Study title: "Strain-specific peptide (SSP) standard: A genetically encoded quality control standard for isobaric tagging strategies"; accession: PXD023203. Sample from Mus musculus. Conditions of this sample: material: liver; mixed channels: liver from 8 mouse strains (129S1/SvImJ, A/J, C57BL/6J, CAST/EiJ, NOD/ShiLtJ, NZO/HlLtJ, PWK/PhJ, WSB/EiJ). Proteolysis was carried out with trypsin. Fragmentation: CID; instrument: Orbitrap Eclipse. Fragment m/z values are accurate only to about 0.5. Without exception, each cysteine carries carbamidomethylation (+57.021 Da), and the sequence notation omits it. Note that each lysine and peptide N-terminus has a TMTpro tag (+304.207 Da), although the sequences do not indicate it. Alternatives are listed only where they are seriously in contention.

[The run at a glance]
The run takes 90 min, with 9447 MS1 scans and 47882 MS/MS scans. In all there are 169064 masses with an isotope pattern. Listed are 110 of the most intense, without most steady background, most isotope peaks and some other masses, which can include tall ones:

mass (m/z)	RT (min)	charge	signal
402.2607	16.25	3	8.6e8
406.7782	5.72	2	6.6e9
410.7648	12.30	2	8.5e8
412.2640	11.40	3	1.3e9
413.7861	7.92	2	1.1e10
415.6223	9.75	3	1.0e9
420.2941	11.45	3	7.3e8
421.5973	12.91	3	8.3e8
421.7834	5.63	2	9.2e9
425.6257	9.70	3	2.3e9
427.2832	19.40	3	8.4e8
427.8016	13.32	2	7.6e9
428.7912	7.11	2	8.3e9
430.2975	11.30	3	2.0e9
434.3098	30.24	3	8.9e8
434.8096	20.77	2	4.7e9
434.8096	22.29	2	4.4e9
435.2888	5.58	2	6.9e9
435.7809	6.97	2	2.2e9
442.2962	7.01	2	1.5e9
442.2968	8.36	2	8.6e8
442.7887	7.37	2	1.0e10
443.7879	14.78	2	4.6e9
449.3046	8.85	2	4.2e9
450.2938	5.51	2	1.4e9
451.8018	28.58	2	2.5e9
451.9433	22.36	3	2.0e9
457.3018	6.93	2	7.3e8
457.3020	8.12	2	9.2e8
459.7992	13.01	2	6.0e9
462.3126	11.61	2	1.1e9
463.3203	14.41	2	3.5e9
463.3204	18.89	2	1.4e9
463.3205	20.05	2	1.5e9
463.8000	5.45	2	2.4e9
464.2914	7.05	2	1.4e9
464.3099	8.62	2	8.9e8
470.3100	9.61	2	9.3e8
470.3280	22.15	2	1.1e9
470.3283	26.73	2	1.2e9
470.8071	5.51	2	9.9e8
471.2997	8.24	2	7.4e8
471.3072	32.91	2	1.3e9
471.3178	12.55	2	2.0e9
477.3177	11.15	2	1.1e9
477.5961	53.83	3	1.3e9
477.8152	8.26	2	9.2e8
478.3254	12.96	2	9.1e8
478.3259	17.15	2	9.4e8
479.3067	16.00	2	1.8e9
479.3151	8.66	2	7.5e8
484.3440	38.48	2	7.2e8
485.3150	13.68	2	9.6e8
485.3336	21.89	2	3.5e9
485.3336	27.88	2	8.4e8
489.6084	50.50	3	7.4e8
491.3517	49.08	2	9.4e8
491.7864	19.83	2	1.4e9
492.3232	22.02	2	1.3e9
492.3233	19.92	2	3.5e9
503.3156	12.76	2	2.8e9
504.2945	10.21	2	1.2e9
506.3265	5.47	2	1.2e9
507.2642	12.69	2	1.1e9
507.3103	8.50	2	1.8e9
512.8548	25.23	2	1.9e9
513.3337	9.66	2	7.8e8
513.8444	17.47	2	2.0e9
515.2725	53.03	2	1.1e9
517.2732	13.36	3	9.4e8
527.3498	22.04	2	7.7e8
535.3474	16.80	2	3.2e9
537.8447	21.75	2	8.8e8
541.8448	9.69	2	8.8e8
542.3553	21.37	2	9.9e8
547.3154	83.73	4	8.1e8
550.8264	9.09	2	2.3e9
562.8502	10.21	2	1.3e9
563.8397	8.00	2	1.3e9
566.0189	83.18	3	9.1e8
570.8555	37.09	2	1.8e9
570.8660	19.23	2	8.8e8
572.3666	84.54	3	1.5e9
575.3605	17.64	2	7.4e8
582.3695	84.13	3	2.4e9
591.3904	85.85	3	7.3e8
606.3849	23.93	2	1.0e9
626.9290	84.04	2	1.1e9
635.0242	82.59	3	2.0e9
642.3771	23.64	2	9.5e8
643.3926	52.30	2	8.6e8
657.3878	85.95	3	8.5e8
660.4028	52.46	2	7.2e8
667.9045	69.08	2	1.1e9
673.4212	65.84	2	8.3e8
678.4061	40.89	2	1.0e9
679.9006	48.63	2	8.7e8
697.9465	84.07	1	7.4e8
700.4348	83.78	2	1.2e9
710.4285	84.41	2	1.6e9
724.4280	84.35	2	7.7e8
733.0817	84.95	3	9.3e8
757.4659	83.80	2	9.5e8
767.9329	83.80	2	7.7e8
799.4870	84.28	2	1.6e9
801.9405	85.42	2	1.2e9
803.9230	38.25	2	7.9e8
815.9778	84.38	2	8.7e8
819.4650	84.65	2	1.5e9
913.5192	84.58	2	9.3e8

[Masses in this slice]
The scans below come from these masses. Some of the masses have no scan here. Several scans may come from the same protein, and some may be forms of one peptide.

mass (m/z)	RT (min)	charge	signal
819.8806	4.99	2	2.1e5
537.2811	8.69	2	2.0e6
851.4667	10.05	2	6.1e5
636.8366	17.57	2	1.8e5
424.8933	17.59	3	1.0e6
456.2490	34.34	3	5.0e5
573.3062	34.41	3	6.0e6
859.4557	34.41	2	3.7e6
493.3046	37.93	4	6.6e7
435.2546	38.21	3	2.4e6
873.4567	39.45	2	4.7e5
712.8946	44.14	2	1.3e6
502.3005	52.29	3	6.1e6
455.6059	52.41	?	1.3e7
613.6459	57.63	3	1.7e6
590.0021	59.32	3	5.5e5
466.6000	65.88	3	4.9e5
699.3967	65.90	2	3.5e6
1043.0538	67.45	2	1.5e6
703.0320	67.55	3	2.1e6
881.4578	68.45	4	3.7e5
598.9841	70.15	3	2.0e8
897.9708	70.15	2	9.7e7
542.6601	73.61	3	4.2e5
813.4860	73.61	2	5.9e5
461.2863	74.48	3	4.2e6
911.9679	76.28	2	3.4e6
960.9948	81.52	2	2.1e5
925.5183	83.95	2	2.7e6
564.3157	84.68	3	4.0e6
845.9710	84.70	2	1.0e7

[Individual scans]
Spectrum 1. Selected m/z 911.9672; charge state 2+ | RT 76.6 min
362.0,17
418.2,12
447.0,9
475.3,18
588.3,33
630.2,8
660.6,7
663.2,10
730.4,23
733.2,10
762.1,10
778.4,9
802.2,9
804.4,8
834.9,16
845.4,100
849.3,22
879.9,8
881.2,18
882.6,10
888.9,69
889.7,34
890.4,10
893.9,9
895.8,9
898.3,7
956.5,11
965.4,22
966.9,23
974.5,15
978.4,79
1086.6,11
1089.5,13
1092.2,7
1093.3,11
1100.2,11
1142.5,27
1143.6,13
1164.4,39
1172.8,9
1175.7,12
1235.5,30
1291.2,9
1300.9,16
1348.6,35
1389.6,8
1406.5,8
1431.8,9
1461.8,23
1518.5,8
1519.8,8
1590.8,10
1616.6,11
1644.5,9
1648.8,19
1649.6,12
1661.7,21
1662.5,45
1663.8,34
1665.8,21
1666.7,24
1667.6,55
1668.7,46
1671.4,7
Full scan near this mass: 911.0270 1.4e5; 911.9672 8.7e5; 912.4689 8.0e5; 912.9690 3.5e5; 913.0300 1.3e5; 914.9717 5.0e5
Marked peaks:
| m/z | ion |
|---|---|
| 475.3 | b2 |
| 588.3 | b3 |
| 663.2 | y6 |
| 730.4 | b5 |
| 845.4 | b6 |
| 849.3 | y8 |
| 956.5 | b7-H2O |
| 974.5 | b7 |
| 978.4 | y9 |
| 1093.3 | y10 |
| 1142.5 | b9-H2O |
| 1143.6 | b9-H2O iso1 |
| 1164.4 | y11 |
| 1235.5 | y12 |
| 1348.6 | y13 |
| 1648.8 | b14 |
| 1649.6 | b14 iso1 |
Leading candidate: GILAADESVGT(fo)MGNR
Match probability: 0.70
Alternatives: anything else (confidence 0.30)

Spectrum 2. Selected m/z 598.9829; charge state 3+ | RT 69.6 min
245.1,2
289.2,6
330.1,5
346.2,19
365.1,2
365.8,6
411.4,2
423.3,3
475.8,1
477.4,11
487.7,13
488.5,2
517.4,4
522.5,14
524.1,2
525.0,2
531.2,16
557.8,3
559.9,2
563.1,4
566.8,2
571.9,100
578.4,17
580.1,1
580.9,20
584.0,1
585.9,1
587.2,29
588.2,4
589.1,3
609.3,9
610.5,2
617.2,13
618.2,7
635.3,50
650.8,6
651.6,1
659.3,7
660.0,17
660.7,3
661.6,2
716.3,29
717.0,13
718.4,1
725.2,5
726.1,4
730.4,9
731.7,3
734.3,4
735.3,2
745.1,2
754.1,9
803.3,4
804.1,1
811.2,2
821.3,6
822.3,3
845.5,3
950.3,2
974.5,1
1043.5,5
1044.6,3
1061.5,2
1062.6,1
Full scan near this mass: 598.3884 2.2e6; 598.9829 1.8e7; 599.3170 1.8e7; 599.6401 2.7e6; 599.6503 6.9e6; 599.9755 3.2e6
Marked peaks:
| m/z | ion |
|---|---|
| 289.2 | y2 |
| 346.2 | y3 |
| 477.4 | y4 |
| 487.7 | b7(2+) |
| 522.5 | b8-H2O(2+) |
| 531.2 | b8(2+) |
| 571.9 | b9-H2O(2+) |
| 578.4 | y5 |
| 580.9 | b9(2+) |
| 609.3 | b10(2+) |
| 617.2 | y6-H2O |
| 635.3 | y6 |
| 659.3 | b4 |
| 660.0 | b11(2+) |
| 660.7 | y13(2+) |
| 716.3 | y7-H2O or b12-H2O(2+) |
| 730.4 | b5 |
| 734.3 | y7 |
| 735.3 | y7 iso1 |
| 745.1 | b13-H2O(2+) |
| 754.1 | b13(2+) |
| 821.3 | y8 |
| 822.3 | y8 iso1 |
| 845.5 | b6 |
| 1043.5 | b8-H2O |
| 1044.6 | b8-H2O iso1 |
Leading candidate: GILAADESVGTMGNR
Match probability: 0.99

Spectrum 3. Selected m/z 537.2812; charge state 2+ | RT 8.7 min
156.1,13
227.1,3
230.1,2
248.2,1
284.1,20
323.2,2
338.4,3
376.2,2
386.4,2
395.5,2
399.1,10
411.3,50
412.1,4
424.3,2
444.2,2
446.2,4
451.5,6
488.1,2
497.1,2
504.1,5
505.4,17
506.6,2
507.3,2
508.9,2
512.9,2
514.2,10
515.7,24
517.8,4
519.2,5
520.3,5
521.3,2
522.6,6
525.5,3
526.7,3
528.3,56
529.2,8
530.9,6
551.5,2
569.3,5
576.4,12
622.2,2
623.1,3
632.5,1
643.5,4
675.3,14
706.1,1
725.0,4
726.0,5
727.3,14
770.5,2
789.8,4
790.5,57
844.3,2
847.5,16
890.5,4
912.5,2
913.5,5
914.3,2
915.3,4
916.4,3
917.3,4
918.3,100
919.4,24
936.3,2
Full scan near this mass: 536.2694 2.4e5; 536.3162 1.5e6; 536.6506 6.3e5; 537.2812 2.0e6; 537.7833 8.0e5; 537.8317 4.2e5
Marked peaks:
| m/z | ion |
|---|---|
| 156.1 | y1 |
| 227.1 | y2 |
| 284.1 | y3 |
| 376.2 | b1 |
| 399.1 | y4 |
| 505.4 | b2 |
| 506.6 | b2 iso1 |
| 528.3 | p-H2O(2+) |
| 569.3 | y6 |
| 576.4 | b3 |
| 675.3 | b4 |
| 790.5 | b5 |
| 847.5 | b6 |
| 890.5 | a7 |
| 918.3 | b7 |
| 919.4 | b7 iso1 |
Leading candidate: AEAVDGAH
Match probability: 0.99

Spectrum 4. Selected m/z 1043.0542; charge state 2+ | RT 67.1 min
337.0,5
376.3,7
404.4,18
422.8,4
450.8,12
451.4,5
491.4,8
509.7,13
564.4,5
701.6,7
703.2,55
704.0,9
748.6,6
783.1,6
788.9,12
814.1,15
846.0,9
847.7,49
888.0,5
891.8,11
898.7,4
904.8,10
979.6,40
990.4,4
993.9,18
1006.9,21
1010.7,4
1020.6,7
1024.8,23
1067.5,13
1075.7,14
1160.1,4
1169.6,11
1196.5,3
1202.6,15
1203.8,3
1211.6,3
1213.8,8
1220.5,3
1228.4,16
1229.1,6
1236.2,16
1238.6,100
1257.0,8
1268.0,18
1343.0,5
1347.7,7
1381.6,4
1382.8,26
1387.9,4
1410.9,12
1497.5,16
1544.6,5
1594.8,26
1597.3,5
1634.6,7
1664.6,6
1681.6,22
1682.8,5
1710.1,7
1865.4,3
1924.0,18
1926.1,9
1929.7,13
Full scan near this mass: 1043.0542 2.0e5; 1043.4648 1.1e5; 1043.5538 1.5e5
Marked peaks:
| m/z | ion |
|---|---|
| 376.3 | a1 |
| 404.4 | b1 |
| 451.4 | y1 |
| 491.4 | b2 |
| 564.4 | y2 |
| 703.2 | b4 |
| 788.9 | y12-H2O(2+) |
| 847.7 | y5 |
| 1010.7 | y6 |
| 1067.5 | y7 |
| 1075.7 | b8 |
| 1196.5 | y8 |
| 1220.5 | b9-H2O |
| 1238.6 | b9 |
| 1382.8 | y10 |
| 1497.5 | y11 |
| 1594.8 | y12 |
| 1634.6 | b13 |
| 1681.6 | y13 |
| 1682.8 | y13 iso1 |
Leading candidate: VSPDGEEGYPGELK
Match probability: 0.99

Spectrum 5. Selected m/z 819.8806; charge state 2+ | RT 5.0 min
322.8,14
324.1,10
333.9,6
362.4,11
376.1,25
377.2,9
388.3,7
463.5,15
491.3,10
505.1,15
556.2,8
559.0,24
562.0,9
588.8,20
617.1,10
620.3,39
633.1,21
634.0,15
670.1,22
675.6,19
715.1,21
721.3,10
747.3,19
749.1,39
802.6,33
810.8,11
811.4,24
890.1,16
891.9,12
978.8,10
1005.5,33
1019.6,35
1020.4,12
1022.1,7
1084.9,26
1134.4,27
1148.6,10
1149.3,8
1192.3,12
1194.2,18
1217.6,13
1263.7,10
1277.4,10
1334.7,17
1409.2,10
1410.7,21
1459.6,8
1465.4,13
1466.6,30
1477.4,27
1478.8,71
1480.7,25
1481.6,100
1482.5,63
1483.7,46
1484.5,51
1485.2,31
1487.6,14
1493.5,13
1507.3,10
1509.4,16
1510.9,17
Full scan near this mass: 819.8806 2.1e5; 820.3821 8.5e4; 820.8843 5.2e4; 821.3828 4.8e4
Marked peaks:
| m/z | ion |
|---|---|
| 362.4 | b1 |
| 376.1 | y4 |
| 377.2 | y4 iso1 |
| 491.3 | b2 |
| 505.1 | y5 |
| 620.3 | b3 |
| 721.3 | a4 |
| 749.1 | b4 |
| 810.8 | p-H2O(2+) |
| 1005.5 | b7 |
| 1019.6 | y10 |
| 1020.4 | y10 iso1 |
| 1134.4 | b8 |
| 1148.6 | y11 |
| 1263.7 | b9 |
| 1277.4 | y12 |
Leading candidate: GEEEAGQEEGGSR
Match probability: 0.99

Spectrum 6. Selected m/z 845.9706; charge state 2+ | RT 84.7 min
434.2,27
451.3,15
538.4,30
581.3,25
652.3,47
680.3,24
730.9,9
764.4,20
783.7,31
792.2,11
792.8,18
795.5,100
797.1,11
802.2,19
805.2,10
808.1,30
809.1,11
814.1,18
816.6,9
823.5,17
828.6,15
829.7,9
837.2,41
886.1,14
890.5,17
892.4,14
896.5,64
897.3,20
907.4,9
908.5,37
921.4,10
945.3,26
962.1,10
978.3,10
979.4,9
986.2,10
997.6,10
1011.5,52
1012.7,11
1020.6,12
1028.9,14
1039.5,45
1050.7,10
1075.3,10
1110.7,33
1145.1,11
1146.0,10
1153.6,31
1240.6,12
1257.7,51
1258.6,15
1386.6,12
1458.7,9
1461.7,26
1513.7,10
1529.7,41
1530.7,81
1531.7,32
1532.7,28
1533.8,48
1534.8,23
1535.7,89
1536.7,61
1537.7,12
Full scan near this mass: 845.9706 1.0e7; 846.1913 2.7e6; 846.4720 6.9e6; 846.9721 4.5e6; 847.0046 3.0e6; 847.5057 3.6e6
Marked peaks:
| m/z | ion |
|---|---|
| 434.2 | b1 |
| 451.3 | y1 |
| 538.4 | y2 |
| 581.3 | b2 |
| 652.3 | y3 or a3 |
| 680.3 | b3 |
| 795.5 | b4 |
| 837.2 | p-H2O(2+) |
| 890.5 | b5-H2O |
| 896.5 | y5 |
| 908.5 | b5 |
| 1011.5 | y6 |
| 1012.7 | y6 iso1 |
| 1039.5 | b6 |
| 1110.7 | y7 |
| 1153.6 | b7 |
| 1240.6 | b8 |
| 1257.7 | y8 |
| 1258.6 | y8 iso1 |
Leading candidate: EFVDLMNSK
Match probability: 0.99

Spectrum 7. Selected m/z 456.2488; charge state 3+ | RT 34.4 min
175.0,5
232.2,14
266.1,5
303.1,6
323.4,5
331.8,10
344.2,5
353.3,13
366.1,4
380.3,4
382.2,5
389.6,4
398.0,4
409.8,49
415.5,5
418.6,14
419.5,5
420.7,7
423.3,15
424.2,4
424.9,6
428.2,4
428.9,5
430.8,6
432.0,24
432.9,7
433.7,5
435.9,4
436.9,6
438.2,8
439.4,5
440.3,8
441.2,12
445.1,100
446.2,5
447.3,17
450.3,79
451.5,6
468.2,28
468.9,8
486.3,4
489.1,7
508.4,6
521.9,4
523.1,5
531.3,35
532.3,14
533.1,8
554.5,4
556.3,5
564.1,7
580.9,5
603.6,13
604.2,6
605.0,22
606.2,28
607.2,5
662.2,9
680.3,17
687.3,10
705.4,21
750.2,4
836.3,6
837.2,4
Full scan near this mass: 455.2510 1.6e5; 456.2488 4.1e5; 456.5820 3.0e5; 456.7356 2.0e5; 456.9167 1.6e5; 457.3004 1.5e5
Marked peaks:
| m/z | ion |
|---|---|
| 175.0 | y1 |
| 266.1 | y4(2+) |
| 303.1 | y2 |
| 331.8 | y5(2+) |
| 353.3 | b4(2+) |
| 382.2 | y6(2+) |
| 409.8 | b5-H2O(2+) |
| 418.6 | b5(2+) |
| 432.0 | y3 |
| 432.9 | y3 iso1 |
| 450.3 | p-H2O(3+) |
| 468.2 | b6(2+) |
| 531.3 | y4 |
| 532.3 | y4 iso1 |
| 604.2 | b3 |
| 662.2 | y5 |
| 687.3 | b4-H2O |
| 705.4 | b4 |
| 836.3 | b5 |
| 837.2 | b5 iso1 |
Leading candidate: VEATMVEQR
Match probability: 0.99

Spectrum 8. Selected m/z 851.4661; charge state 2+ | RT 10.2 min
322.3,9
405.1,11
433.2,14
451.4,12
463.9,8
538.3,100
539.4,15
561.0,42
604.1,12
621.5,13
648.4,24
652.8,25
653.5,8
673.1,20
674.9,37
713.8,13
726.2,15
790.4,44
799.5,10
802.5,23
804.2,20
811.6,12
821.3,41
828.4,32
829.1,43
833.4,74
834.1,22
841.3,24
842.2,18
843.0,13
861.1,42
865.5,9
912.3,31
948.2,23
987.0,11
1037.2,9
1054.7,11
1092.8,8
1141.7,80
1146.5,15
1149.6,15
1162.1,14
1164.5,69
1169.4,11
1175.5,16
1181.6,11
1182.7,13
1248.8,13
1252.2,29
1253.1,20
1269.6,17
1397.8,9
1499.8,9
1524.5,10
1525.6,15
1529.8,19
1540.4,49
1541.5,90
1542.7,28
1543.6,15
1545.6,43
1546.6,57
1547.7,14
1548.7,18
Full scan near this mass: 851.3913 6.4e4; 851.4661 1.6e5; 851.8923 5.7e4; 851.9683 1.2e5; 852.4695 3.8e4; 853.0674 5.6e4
Marked peaks:
| m/z | ion |
|---|---|
| 405.1 | a1 |
| 433.2 | b1 |
| 451.4 | y1 |
| 538.3 | y2 |
| 539.4 | y2 iso1 |
| 561.0 | b2 |
| 648.4 | b3 |
| 653.5 | y3 |
| 790.4 | b5 |
| 841.3 | y5 |
| 861.1 | b6 |
| 912.3 | y6 |
| 948.2 | b7 |
| 1141.7 | y9 |
| 1146.5 | b9-H2O |
| 1164.5 | b9 |
| 1269.6 | y10 |
Leading candidate: QQSAAASTDSK
Match probability: 0.99

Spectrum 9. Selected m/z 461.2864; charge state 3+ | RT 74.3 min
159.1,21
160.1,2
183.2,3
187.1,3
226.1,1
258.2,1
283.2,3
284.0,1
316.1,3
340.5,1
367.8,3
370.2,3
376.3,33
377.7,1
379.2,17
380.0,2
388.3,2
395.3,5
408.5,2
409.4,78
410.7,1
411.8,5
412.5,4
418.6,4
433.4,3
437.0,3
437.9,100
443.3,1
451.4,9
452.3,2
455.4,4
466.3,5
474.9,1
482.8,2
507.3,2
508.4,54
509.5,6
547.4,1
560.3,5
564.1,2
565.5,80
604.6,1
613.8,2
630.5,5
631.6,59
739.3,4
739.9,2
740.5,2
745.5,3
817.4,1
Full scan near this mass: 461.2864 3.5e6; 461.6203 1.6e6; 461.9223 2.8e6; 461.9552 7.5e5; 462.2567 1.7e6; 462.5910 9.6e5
Marked peaks:
| m/z | ion |
|---|---|
| 159.1 | immonium W |
| 376.3 | b1 or y4(2+) |
| 409.4 | b5(2+) |
| 411.8 | y5(2+) |
| 433.4 | y1-H2O |
| 437.9 | b6(2+) |
| 451.4 | y1 |
| 452.3 | y1 iso1 |
| 466.3 | b7(2+) |
| 508.4 | y2 |
| 509.5 | y2 iso1 |
| 560.3 | b3 |
| 565.5 | y3 |
| 631.6 | b4 |
Leading candidate: ALAAWGGK
Match probability: 0.99

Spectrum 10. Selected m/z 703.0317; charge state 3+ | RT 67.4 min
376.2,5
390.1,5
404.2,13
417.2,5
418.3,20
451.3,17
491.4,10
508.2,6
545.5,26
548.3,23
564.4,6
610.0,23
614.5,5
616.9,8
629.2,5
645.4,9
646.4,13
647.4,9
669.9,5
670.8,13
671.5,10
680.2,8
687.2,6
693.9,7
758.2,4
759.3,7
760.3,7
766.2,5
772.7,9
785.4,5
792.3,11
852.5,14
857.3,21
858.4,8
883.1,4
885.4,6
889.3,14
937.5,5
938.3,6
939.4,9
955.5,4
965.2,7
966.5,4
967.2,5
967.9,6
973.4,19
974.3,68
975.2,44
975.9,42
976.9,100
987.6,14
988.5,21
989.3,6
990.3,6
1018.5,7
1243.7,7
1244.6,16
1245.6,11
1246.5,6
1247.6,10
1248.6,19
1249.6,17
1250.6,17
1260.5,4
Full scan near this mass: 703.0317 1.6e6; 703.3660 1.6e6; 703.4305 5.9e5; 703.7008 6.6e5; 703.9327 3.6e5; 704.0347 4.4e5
Marked peaks: none
Leading candidate: unassigned

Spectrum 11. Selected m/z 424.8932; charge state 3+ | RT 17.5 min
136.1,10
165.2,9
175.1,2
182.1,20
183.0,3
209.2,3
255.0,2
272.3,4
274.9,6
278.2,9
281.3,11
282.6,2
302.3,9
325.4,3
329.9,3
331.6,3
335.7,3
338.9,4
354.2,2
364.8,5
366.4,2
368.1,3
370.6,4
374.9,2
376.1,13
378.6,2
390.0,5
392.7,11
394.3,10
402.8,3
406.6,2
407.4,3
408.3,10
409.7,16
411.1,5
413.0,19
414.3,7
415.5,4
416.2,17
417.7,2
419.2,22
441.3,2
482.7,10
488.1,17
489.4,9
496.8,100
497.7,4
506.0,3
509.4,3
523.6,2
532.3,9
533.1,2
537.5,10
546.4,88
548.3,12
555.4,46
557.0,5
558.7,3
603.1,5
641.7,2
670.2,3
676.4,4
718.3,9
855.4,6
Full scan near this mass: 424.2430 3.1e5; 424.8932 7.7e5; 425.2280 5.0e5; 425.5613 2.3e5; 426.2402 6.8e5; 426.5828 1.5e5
Marked peaks:
| m/z | ion |
|---|---|
| 136.1 | immonium Y |
| 182.1 | y1 |
| 278.2 | y4(2+) |
| 281.3 | y2 |
| 302.3 | b3(2+) |
| 335.7 | y5(2+) |
| 376.1 | b1 |
| 392.7 | y6(2+) |
| 489.4 | b2 |
| 496.8 | b6(2+) |
| 537.5 | b7-H2O(2+) |
| 546.4 | b7(2+) |
| 555.4 | y4 |
| 670.2 | y5 |
| 718.3 | b4 |
| 855.4 | b5 |
Leading candidate: ALNDHHVY
Match probability: 0.99

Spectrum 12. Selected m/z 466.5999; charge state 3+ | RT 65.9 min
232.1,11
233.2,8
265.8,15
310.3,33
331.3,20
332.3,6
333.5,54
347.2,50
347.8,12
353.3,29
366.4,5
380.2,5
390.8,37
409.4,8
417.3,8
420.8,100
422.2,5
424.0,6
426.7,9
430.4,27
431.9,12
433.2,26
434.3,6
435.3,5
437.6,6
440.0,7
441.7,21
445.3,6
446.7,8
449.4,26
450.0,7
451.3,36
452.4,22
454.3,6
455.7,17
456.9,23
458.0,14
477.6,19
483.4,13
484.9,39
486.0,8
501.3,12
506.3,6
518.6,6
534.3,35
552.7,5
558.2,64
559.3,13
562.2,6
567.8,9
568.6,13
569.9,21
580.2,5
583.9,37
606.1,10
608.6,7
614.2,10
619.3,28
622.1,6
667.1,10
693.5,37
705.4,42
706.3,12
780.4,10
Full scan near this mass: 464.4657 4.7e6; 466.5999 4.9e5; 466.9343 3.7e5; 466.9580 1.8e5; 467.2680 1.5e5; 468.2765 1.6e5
Marked peaks:
| m/z | ion |
|---|---|
| 232.1 | y2 |
| 331.3 | y3 |
| 353.3 | y7(2+) |
| 430.4 | y4 |
| 433.2 | b1 |
| 434.3 | b1 iso1 |
| 449.4 | b5(2+) |
| 483.4 | y9(2+) |
| 484.9 | b6(2+) |
| 501.3 | y5 |
| 534.3 | b7(2+) |
| 558.2 | y6 |
| 559.3 | y6 iso1 |
| 583.9 | b8(2+) |
| 693.5 | b3 |
| 705.4 | y7 |
| 706.3 | y7 iso1 |
Leading candidate: QPYFGAVVGR
Match probability: 0.99

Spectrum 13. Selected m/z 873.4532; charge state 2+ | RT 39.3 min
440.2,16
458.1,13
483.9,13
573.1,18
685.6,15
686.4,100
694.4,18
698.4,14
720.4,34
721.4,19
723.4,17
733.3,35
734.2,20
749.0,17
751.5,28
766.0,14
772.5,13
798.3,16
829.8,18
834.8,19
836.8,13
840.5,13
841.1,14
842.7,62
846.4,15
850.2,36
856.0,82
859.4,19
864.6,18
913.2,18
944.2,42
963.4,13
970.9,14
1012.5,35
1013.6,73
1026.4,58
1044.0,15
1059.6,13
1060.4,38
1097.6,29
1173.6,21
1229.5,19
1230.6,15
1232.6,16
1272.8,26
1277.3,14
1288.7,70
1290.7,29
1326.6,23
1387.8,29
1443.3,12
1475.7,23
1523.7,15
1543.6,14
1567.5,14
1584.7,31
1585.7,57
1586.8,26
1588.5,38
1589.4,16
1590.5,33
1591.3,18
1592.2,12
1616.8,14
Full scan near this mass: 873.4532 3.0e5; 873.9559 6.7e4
Marked peaks:
| m/z | ion |
|---|---|
| 440.2 | y4-H2O |
| 458.1 | y4 |
| 573.1 | y5 |
| 686.4 | y6 |
| 720.4 | b4 |
| 721.4 | b4 iso1 |
| 864.6 | p-H2O(2+) |
| 1026.4 | y9 |
| 1060.4 | b7 |
| 1097.6 | y10 |
| 1173.6 | b8 |
| 1288.7 | b9 |
| 1326.6 | y12 |
| 1387.8 | b10 |
Leading candidate: S(fo)TQAPQDIDVSPR
Match probability: 0.80
Alternatives: ST(fo)QAPQDIDVSPR (confidence 0.10)
Positional isomers that this scan does not fully resolve.

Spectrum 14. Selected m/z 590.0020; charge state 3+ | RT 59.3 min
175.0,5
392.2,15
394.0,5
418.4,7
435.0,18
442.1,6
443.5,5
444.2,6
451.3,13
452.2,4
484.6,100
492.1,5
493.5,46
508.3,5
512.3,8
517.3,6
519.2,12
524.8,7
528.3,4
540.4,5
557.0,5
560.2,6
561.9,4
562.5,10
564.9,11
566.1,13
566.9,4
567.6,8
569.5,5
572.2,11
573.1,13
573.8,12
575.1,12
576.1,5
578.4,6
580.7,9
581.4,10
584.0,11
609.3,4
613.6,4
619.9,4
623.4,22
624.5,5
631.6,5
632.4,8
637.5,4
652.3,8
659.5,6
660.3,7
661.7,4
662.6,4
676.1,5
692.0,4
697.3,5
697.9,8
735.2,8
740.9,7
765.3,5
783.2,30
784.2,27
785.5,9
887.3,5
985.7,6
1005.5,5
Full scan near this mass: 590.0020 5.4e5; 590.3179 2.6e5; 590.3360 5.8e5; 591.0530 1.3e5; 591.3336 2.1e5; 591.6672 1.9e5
Marked peaks:
| m/z | ion |
|---|---|
| 392.2 | y4(2+) |
| 418.4 | b1 |
| 435.0 | b6-H2O(2+) |
| 451.3 | y1 |
| 452.2 | y1 iso1 |
| 484.6 | b7-H2O(2+) |
| 493.5 | b7(2+) |
| 573.8 | b8(2+) |
| 584.0 | p-H2O(3+) |
| 623.4 | y3 |
| 624.5 | y3 iso1 |
| 659.5 | b10(2+) |
| 676.1 | y10(2+) |
| 985.7 | b7 |
Leading candidate: IPQAATVCGDK
Match probability: 0.99

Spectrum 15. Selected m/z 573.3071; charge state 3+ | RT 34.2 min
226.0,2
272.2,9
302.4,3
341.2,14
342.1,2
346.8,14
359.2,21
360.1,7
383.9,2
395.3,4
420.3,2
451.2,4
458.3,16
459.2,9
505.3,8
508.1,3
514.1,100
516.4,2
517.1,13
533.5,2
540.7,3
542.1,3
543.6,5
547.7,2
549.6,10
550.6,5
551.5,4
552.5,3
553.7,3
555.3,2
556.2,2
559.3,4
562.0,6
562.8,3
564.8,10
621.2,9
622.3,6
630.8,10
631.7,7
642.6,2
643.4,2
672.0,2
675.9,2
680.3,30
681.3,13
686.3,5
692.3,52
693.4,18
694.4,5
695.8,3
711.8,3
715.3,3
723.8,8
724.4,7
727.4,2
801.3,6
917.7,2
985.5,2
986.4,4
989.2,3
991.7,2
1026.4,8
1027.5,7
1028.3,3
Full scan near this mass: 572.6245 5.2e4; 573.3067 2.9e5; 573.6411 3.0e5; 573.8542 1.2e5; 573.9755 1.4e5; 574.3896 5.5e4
Marked peaks:
| m/z | ion |
|---|---|
| 272.2 | y2 |
| 341.2 | y3-H2O |
| 346.8 | b4(2+) |
| 359.2 | y3 |
| 360.1 | y3 iso1 |
| 458.3 | y4 |
| 514.1 | y9(2+) |
| 517.1 | b7(2+) |
| 549.6 | y10(2+) |
| 555.3 | y5-H2O |
| 556.2 | y5-NH3 |
| 564.8 | b8-H2O(2+) or b8-NH3(2+) |
| 621.2 | b3 |
| 630.8 | b9(2+) |
| 680.3 | b10(2+) |
| 686.3 | y6 |
| 692.3 | b4 |
| 693.4 | b4 iso1 |
| 723.8 | b11(2+) |
| 801.3 | y7 |
| 1026.4 | y9 |
Leading candidate: STQAPQDIDVSPR
Match probability: 0.99

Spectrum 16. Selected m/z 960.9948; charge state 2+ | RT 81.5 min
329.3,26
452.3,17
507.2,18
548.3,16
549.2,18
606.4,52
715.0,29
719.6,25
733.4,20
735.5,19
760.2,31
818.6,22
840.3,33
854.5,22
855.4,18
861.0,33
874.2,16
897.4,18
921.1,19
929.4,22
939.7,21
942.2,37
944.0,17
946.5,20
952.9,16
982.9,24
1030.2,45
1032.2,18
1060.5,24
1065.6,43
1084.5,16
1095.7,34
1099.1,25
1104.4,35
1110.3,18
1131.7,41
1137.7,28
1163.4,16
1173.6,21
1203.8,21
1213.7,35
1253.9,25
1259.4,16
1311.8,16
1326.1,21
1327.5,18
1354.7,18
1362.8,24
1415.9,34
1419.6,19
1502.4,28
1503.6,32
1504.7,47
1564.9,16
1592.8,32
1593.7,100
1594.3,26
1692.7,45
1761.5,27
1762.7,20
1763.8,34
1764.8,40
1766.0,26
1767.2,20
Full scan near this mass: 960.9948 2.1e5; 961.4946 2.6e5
Marked peaks:
| m/z | ion |
|---|---|
| 329.3 | y3 |
| 507.2 | b2 |
| 606.4 | b3 |
| 719.6 | b4 |
| 929.4 | b6-NH3 |
| 946.5 | b6 |
| 1592.8 | b12 |
Leading candidate: DSVINLSESVEDGPR
Match probability: 0.90

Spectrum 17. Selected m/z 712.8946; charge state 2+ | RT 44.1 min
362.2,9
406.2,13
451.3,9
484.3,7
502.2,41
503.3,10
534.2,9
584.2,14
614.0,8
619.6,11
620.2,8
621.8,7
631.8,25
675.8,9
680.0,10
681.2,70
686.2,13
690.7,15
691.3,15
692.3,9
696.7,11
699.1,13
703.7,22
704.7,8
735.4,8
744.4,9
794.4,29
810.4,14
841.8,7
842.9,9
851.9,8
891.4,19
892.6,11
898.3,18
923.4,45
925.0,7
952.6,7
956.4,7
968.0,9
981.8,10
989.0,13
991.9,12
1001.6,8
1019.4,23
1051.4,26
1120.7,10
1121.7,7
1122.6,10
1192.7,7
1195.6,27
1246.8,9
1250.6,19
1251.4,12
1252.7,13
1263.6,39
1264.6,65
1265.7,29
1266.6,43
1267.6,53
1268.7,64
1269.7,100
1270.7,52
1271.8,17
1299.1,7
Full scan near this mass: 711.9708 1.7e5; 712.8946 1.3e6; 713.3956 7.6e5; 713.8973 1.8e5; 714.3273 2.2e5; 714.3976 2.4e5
Marked peaks:
| m/z | ion |
|---|---|
| 406.2 | b1 |
| 484.3 | y4-H2O |
| 502.2 | y4 |
| 503.3 | y4 iso1 |
| 534.2 | b2 |
| 681.2 | b3 |
| 703.7 | p-H2O(2+) |
| 744.4 | y6 |
| 794.4 | b4 |
| 891.4 | y7 |
| 892.6 | y7 iso1 |
| 923.4 | b5 |
| 1019.4 | y8 |
| 1051.4 | b6 |
| 1122.6 | b7 |
| 1250.6 | b8 |
| 1251.4 | b8 iso1 |
Leading candidate: TQFLEQAQR
Match probability: 0.99

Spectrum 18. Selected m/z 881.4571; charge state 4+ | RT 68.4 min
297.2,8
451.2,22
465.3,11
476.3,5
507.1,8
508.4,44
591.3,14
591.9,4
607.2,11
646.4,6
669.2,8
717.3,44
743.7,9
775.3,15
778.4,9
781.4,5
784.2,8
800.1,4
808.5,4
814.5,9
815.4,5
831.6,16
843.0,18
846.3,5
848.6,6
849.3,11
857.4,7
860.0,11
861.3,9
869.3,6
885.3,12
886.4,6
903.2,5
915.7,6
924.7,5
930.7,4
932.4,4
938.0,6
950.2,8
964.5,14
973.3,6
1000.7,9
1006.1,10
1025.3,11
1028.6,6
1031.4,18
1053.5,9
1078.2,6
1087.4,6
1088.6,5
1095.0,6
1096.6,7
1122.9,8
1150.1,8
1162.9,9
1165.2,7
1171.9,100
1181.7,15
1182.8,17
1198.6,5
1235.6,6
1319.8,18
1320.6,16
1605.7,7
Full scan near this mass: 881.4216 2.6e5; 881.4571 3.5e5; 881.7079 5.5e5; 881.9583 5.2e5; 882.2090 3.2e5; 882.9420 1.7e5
Marked peaks:
| m/z | ion |
|---|---|
| 451.2 | y1 |
| 476.3 | b2 |
| 508.4 | y2 |
| 591.3 | b9(2+) |
| 607.2 | y3 |
| 646.4 | y4-H2O |
| 717.3 | b4 |
| 778.4 | y6 |
| 814.5 | b5 |
| 815.4 | b5 iso1 |
| 849.3 | y7 |
| 857.4 | a6 |
| 860.0 | y16-H2O(2+) |
| 885.3 | b6 |
| 886.4 | b6 iso1 |
| 964.5 | y8 |
| 1053.5 | b8 |
| 1122.9 | y22(2+) |
| 1162.9 | y23-NH3(2+) or y23-H2O(2+) |
| 1171.9 | y23(2+) |
| 1181.7 | b9 |
| 1235.6 | y24(2+) |
| 1319.8 | y26(2+) |
Leading candidate: GNLQPAPAQPPGDPAAQASVSNGEDAGGGVGK
Match probability: 0.90

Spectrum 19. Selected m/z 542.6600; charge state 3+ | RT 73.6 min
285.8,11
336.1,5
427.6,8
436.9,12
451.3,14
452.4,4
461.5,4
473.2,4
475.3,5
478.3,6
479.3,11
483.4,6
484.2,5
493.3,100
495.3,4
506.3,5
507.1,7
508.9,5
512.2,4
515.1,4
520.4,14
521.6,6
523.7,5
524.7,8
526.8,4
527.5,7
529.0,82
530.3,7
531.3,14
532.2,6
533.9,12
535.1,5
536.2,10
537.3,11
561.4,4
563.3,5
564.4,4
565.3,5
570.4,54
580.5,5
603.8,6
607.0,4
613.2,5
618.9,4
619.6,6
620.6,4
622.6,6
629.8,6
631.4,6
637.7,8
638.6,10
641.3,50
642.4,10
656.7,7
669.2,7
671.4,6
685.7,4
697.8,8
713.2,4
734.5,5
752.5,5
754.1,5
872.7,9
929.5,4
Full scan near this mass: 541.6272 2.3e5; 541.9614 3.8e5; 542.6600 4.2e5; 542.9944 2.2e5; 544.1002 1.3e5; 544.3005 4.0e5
Marked peaks:
| m/z | ion |
|---|---|
| 285.8 | y6(2+) |
| 436.9 | b6(2+) |
| 473.2 | y5 |
| 475.3 | b2 |
| 478.3 | y10(2+) |
| 493.3 | b7(2+) |
| 529.0 | b8(2+) |
| 570.4 | y6 |
| 641.3 | y7 |
| 642.4 | y7 iso1 |
| 671.4 | b4 |
| 697.8 | b12(2+) |
| 872.7 | b6 |
Leading candidate: AVPVSNIAPAAVGR
Match probability: 0.99

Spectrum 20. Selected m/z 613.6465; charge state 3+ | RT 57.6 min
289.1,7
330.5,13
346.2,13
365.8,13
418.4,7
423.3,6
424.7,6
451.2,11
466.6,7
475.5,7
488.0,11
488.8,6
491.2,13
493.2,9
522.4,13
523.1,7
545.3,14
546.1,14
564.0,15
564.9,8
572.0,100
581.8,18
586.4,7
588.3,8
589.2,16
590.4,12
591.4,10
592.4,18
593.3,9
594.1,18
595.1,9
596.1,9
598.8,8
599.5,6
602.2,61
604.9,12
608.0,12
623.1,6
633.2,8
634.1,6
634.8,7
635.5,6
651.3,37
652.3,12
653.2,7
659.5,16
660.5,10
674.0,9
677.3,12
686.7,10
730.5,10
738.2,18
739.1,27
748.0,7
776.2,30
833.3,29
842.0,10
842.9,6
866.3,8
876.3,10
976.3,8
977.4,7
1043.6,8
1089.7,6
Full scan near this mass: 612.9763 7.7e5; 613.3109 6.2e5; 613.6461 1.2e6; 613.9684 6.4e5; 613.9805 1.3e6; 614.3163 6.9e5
Against scan 2, this peptide measures about 43.99 Da heavier. Recurring here: that scan's b4, b5, b7(2+), y2 and y3. Moved by the same mass, divided by the ion's charge: scan 2's b13(2+) to 776.2.
Marked peaks:
| m/z | ion |
|---|---|
| 289.1 | y2 |
| 346.2 | y3 |
| 475.5 | b2 |
| 488.0 | b7(2+) |
| 493.2 | y4 |
| 545.3 | b8(2+) |
| 588.3 | b3 |
| 594.1 | y5 |
| 595.1 | y5 iso1 |
| 608.0 | p-H2O(3+) |
| 633.2 | y6-H2O |
| 651.3 | y6 |
| 652.3 | y6 iso1 |
| 659.5 | b4 |
| 674.0 | b11(2+) or y13-H2O(2+) |
| 730.5 | b5 |
| 776.2 | b13(2+) |
| 833.3 | b14(2+) |
| 1089.7 | b8 |
Leading candidate: GILAADES(fo)VGTM(ox)GNR
Match probability: 0.90

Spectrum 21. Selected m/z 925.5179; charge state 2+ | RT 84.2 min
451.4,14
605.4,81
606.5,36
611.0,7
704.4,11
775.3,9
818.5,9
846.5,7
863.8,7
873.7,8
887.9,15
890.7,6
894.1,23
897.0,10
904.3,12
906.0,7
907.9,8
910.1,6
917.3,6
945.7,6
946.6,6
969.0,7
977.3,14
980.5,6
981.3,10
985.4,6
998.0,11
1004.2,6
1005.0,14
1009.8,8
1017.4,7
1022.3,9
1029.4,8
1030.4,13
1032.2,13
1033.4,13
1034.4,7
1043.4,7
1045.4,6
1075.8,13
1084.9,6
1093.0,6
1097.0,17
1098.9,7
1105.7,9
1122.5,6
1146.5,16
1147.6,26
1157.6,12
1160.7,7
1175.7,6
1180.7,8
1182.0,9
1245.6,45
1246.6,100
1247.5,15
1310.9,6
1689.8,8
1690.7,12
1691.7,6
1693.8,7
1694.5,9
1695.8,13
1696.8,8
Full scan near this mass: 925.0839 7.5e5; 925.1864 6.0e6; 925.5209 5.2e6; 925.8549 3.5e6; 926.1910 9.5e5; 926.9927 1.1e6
Marked peaks:
| m/z | ion |
|---|---|
| 451.4 | y1 |
| 605.4 | y3 |
| 606.5 | y3 iso1 |
| 704.4 | y4 |
| 775.3 | y5 |
| 818.5 | b5 |
| 846.5 | y6 |
| 1146.5 | b8 |
| 1245.6 | b9 |
| 1246.6 | y9 |
| 1247.5 | y9 iso1 |
Leading candidate: DSPS(fo)VWAAVPGK
Match probability: 0.50
Alternatives: DS(fo)PSVWAAVPGK (confidence 0.40); anything else (confidence 0.10)
Positional isomers that this scan does not fully resolve.

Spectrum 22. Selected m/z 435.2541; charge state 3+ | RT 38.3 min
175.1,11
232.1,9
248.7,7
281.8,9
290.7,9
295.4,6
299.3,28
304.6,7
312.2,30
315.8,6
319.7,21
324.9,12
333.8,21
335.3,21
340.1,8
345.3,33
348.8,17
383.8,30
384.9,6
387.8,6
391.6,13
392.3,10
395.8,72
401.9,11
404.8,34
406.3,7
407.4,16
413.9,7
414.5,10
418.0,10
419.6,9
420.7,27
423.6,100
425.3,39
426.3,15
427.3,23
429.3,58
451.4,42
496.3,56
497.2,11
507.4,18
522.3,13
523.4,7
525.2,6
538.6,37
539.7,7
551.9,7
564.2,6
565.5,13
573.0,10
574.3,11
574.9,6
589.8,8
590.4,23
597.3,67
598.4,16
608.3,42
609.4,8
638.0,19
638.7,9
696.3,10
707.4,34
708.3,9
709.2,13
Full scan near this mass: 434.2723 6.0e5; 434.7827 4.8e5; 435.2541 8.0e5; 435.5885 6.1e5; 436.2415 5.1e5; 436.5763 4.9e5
Marked peaks:
| m/z | ion |
|---|---|
| 175.1 | y1 |
| 248.7 | y4(2+) |
| 299.3 | y5(2+) |
| 312.2 | y2 |
| 345.3 | b4-H2O(2+) |
| 348.8 | y6(2+) |
| 395.8 | b5-H2O(2+) |
| 404.8 | b5(2+) |
| 425.3 | y3 |
| 426.3 | y3 iso1 |
| 429.3 | p-H2O(3+) |
| 496.3 | y4 |
| 497.2 | y4 iso1 |
| 507.4 | b2 |
| 565.5 | b8(2+) |
| 597.3 | y5 |
| 598.4 | y5 iso1 |
| 608.3 | b3 |
| 609.4 | b3 iso1 |
| 707.4 | b4 |
| 708.3 | b4 iso1 |
Leading candidate: MATVTALHR
Match probability: 0.99

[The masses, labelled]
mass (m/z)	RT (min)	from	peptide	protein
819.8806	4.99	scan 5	GEEEAGQEEGGSR	Huwe1
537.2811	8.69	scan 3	AEAVDGAH	Bbox1
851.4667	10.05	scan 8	QQSAAASTDSK	Aimp1
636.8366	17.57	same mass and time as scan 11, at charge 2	ALNDHHVY	Aldob
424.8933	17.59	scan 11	ALNDHHVY	Aldob
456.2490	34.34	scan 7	VEATMVEQR	Mrps5
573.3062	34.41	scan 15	STQAPQDIDVSPR	Cyp2a5
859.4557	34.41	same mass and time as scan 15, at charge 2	STQAPQDIDVSPR	Cyp2a5
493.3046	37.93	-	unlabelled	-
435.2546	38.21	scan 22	MATVTALHR	Aldob
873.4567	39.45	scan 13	S(fo)TQAPQDIDVSPR (site uncertain)	Cyp2a5
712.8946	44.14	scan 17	TQFLEQAQR	Soat2
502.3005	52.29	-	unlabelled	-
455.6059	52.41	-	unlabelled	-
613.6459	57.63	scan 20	GILAADES(fo)VGTM(ox)GNR	Aldob
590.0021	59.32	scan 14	IPQAATVCGDK	Sec16b
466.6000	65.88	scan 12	QPYFGAVVGR	Galm
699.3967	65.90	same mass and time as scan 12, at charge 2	QPYFGAVVGR	Galm
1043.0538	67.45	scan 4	VSPDGEEGYPGELK	Galm
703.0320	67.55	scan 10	unlabelled	-
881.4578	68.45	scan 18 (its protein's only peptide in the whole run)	GNLQPAPAQPPGDPAAQASVSNGEDAGGGVGK	Ubfd1 (rests on one peptide)
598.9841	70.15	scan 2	GILAADESVGTMGNR	Aldob
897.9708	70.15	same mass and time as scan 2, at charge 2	GILAADESVGTMGNR	Aldob
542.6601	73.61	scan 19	AVPVSNIAPAAVGR	Pdxdc1
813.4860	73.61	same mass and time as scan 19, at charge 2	AVPVSNIAPAAVGR	Pdxdc1
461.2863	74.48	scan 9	ALAAWGGK	Aldob
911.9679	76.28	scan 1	GILAADESVGT(fo)MGNR (uncertain)	Aldob, if the peptide is right
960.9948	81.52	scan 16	DSVINLSESVEDGPR	Man2a1
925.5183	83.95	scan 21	DSPS(fo)VWAAVPGK (site uncertain)	Pfn1
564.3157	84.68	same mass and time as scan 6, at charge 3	EFVDLMNSK	Bbox1
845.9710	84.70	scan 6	EFVDLMNSK	Bbox1

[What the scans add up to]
- Scans 2, 9, 11, 20 and 22: 4 peptides of Fructose-bisphosphate aldolase B (Aldob, Q91Y97). These scans cover residues 29-43, 216-223, 251-259 and 310-317 of its 364 residues. Scan 1 may belong here too.
- Scans 3 and 6: 2 peptides of Gamma-butyrobetaine dioxygenase (Bbox1, Q924Y0). These scans cover residues 8-15 and 316-324 of its 387 residues.
- Scans 4 and 12: 2 peptides of Galactose mutarotase (Galm, Q8K157). These scans cover residues 69-78 and 132-145 of its 342 residues.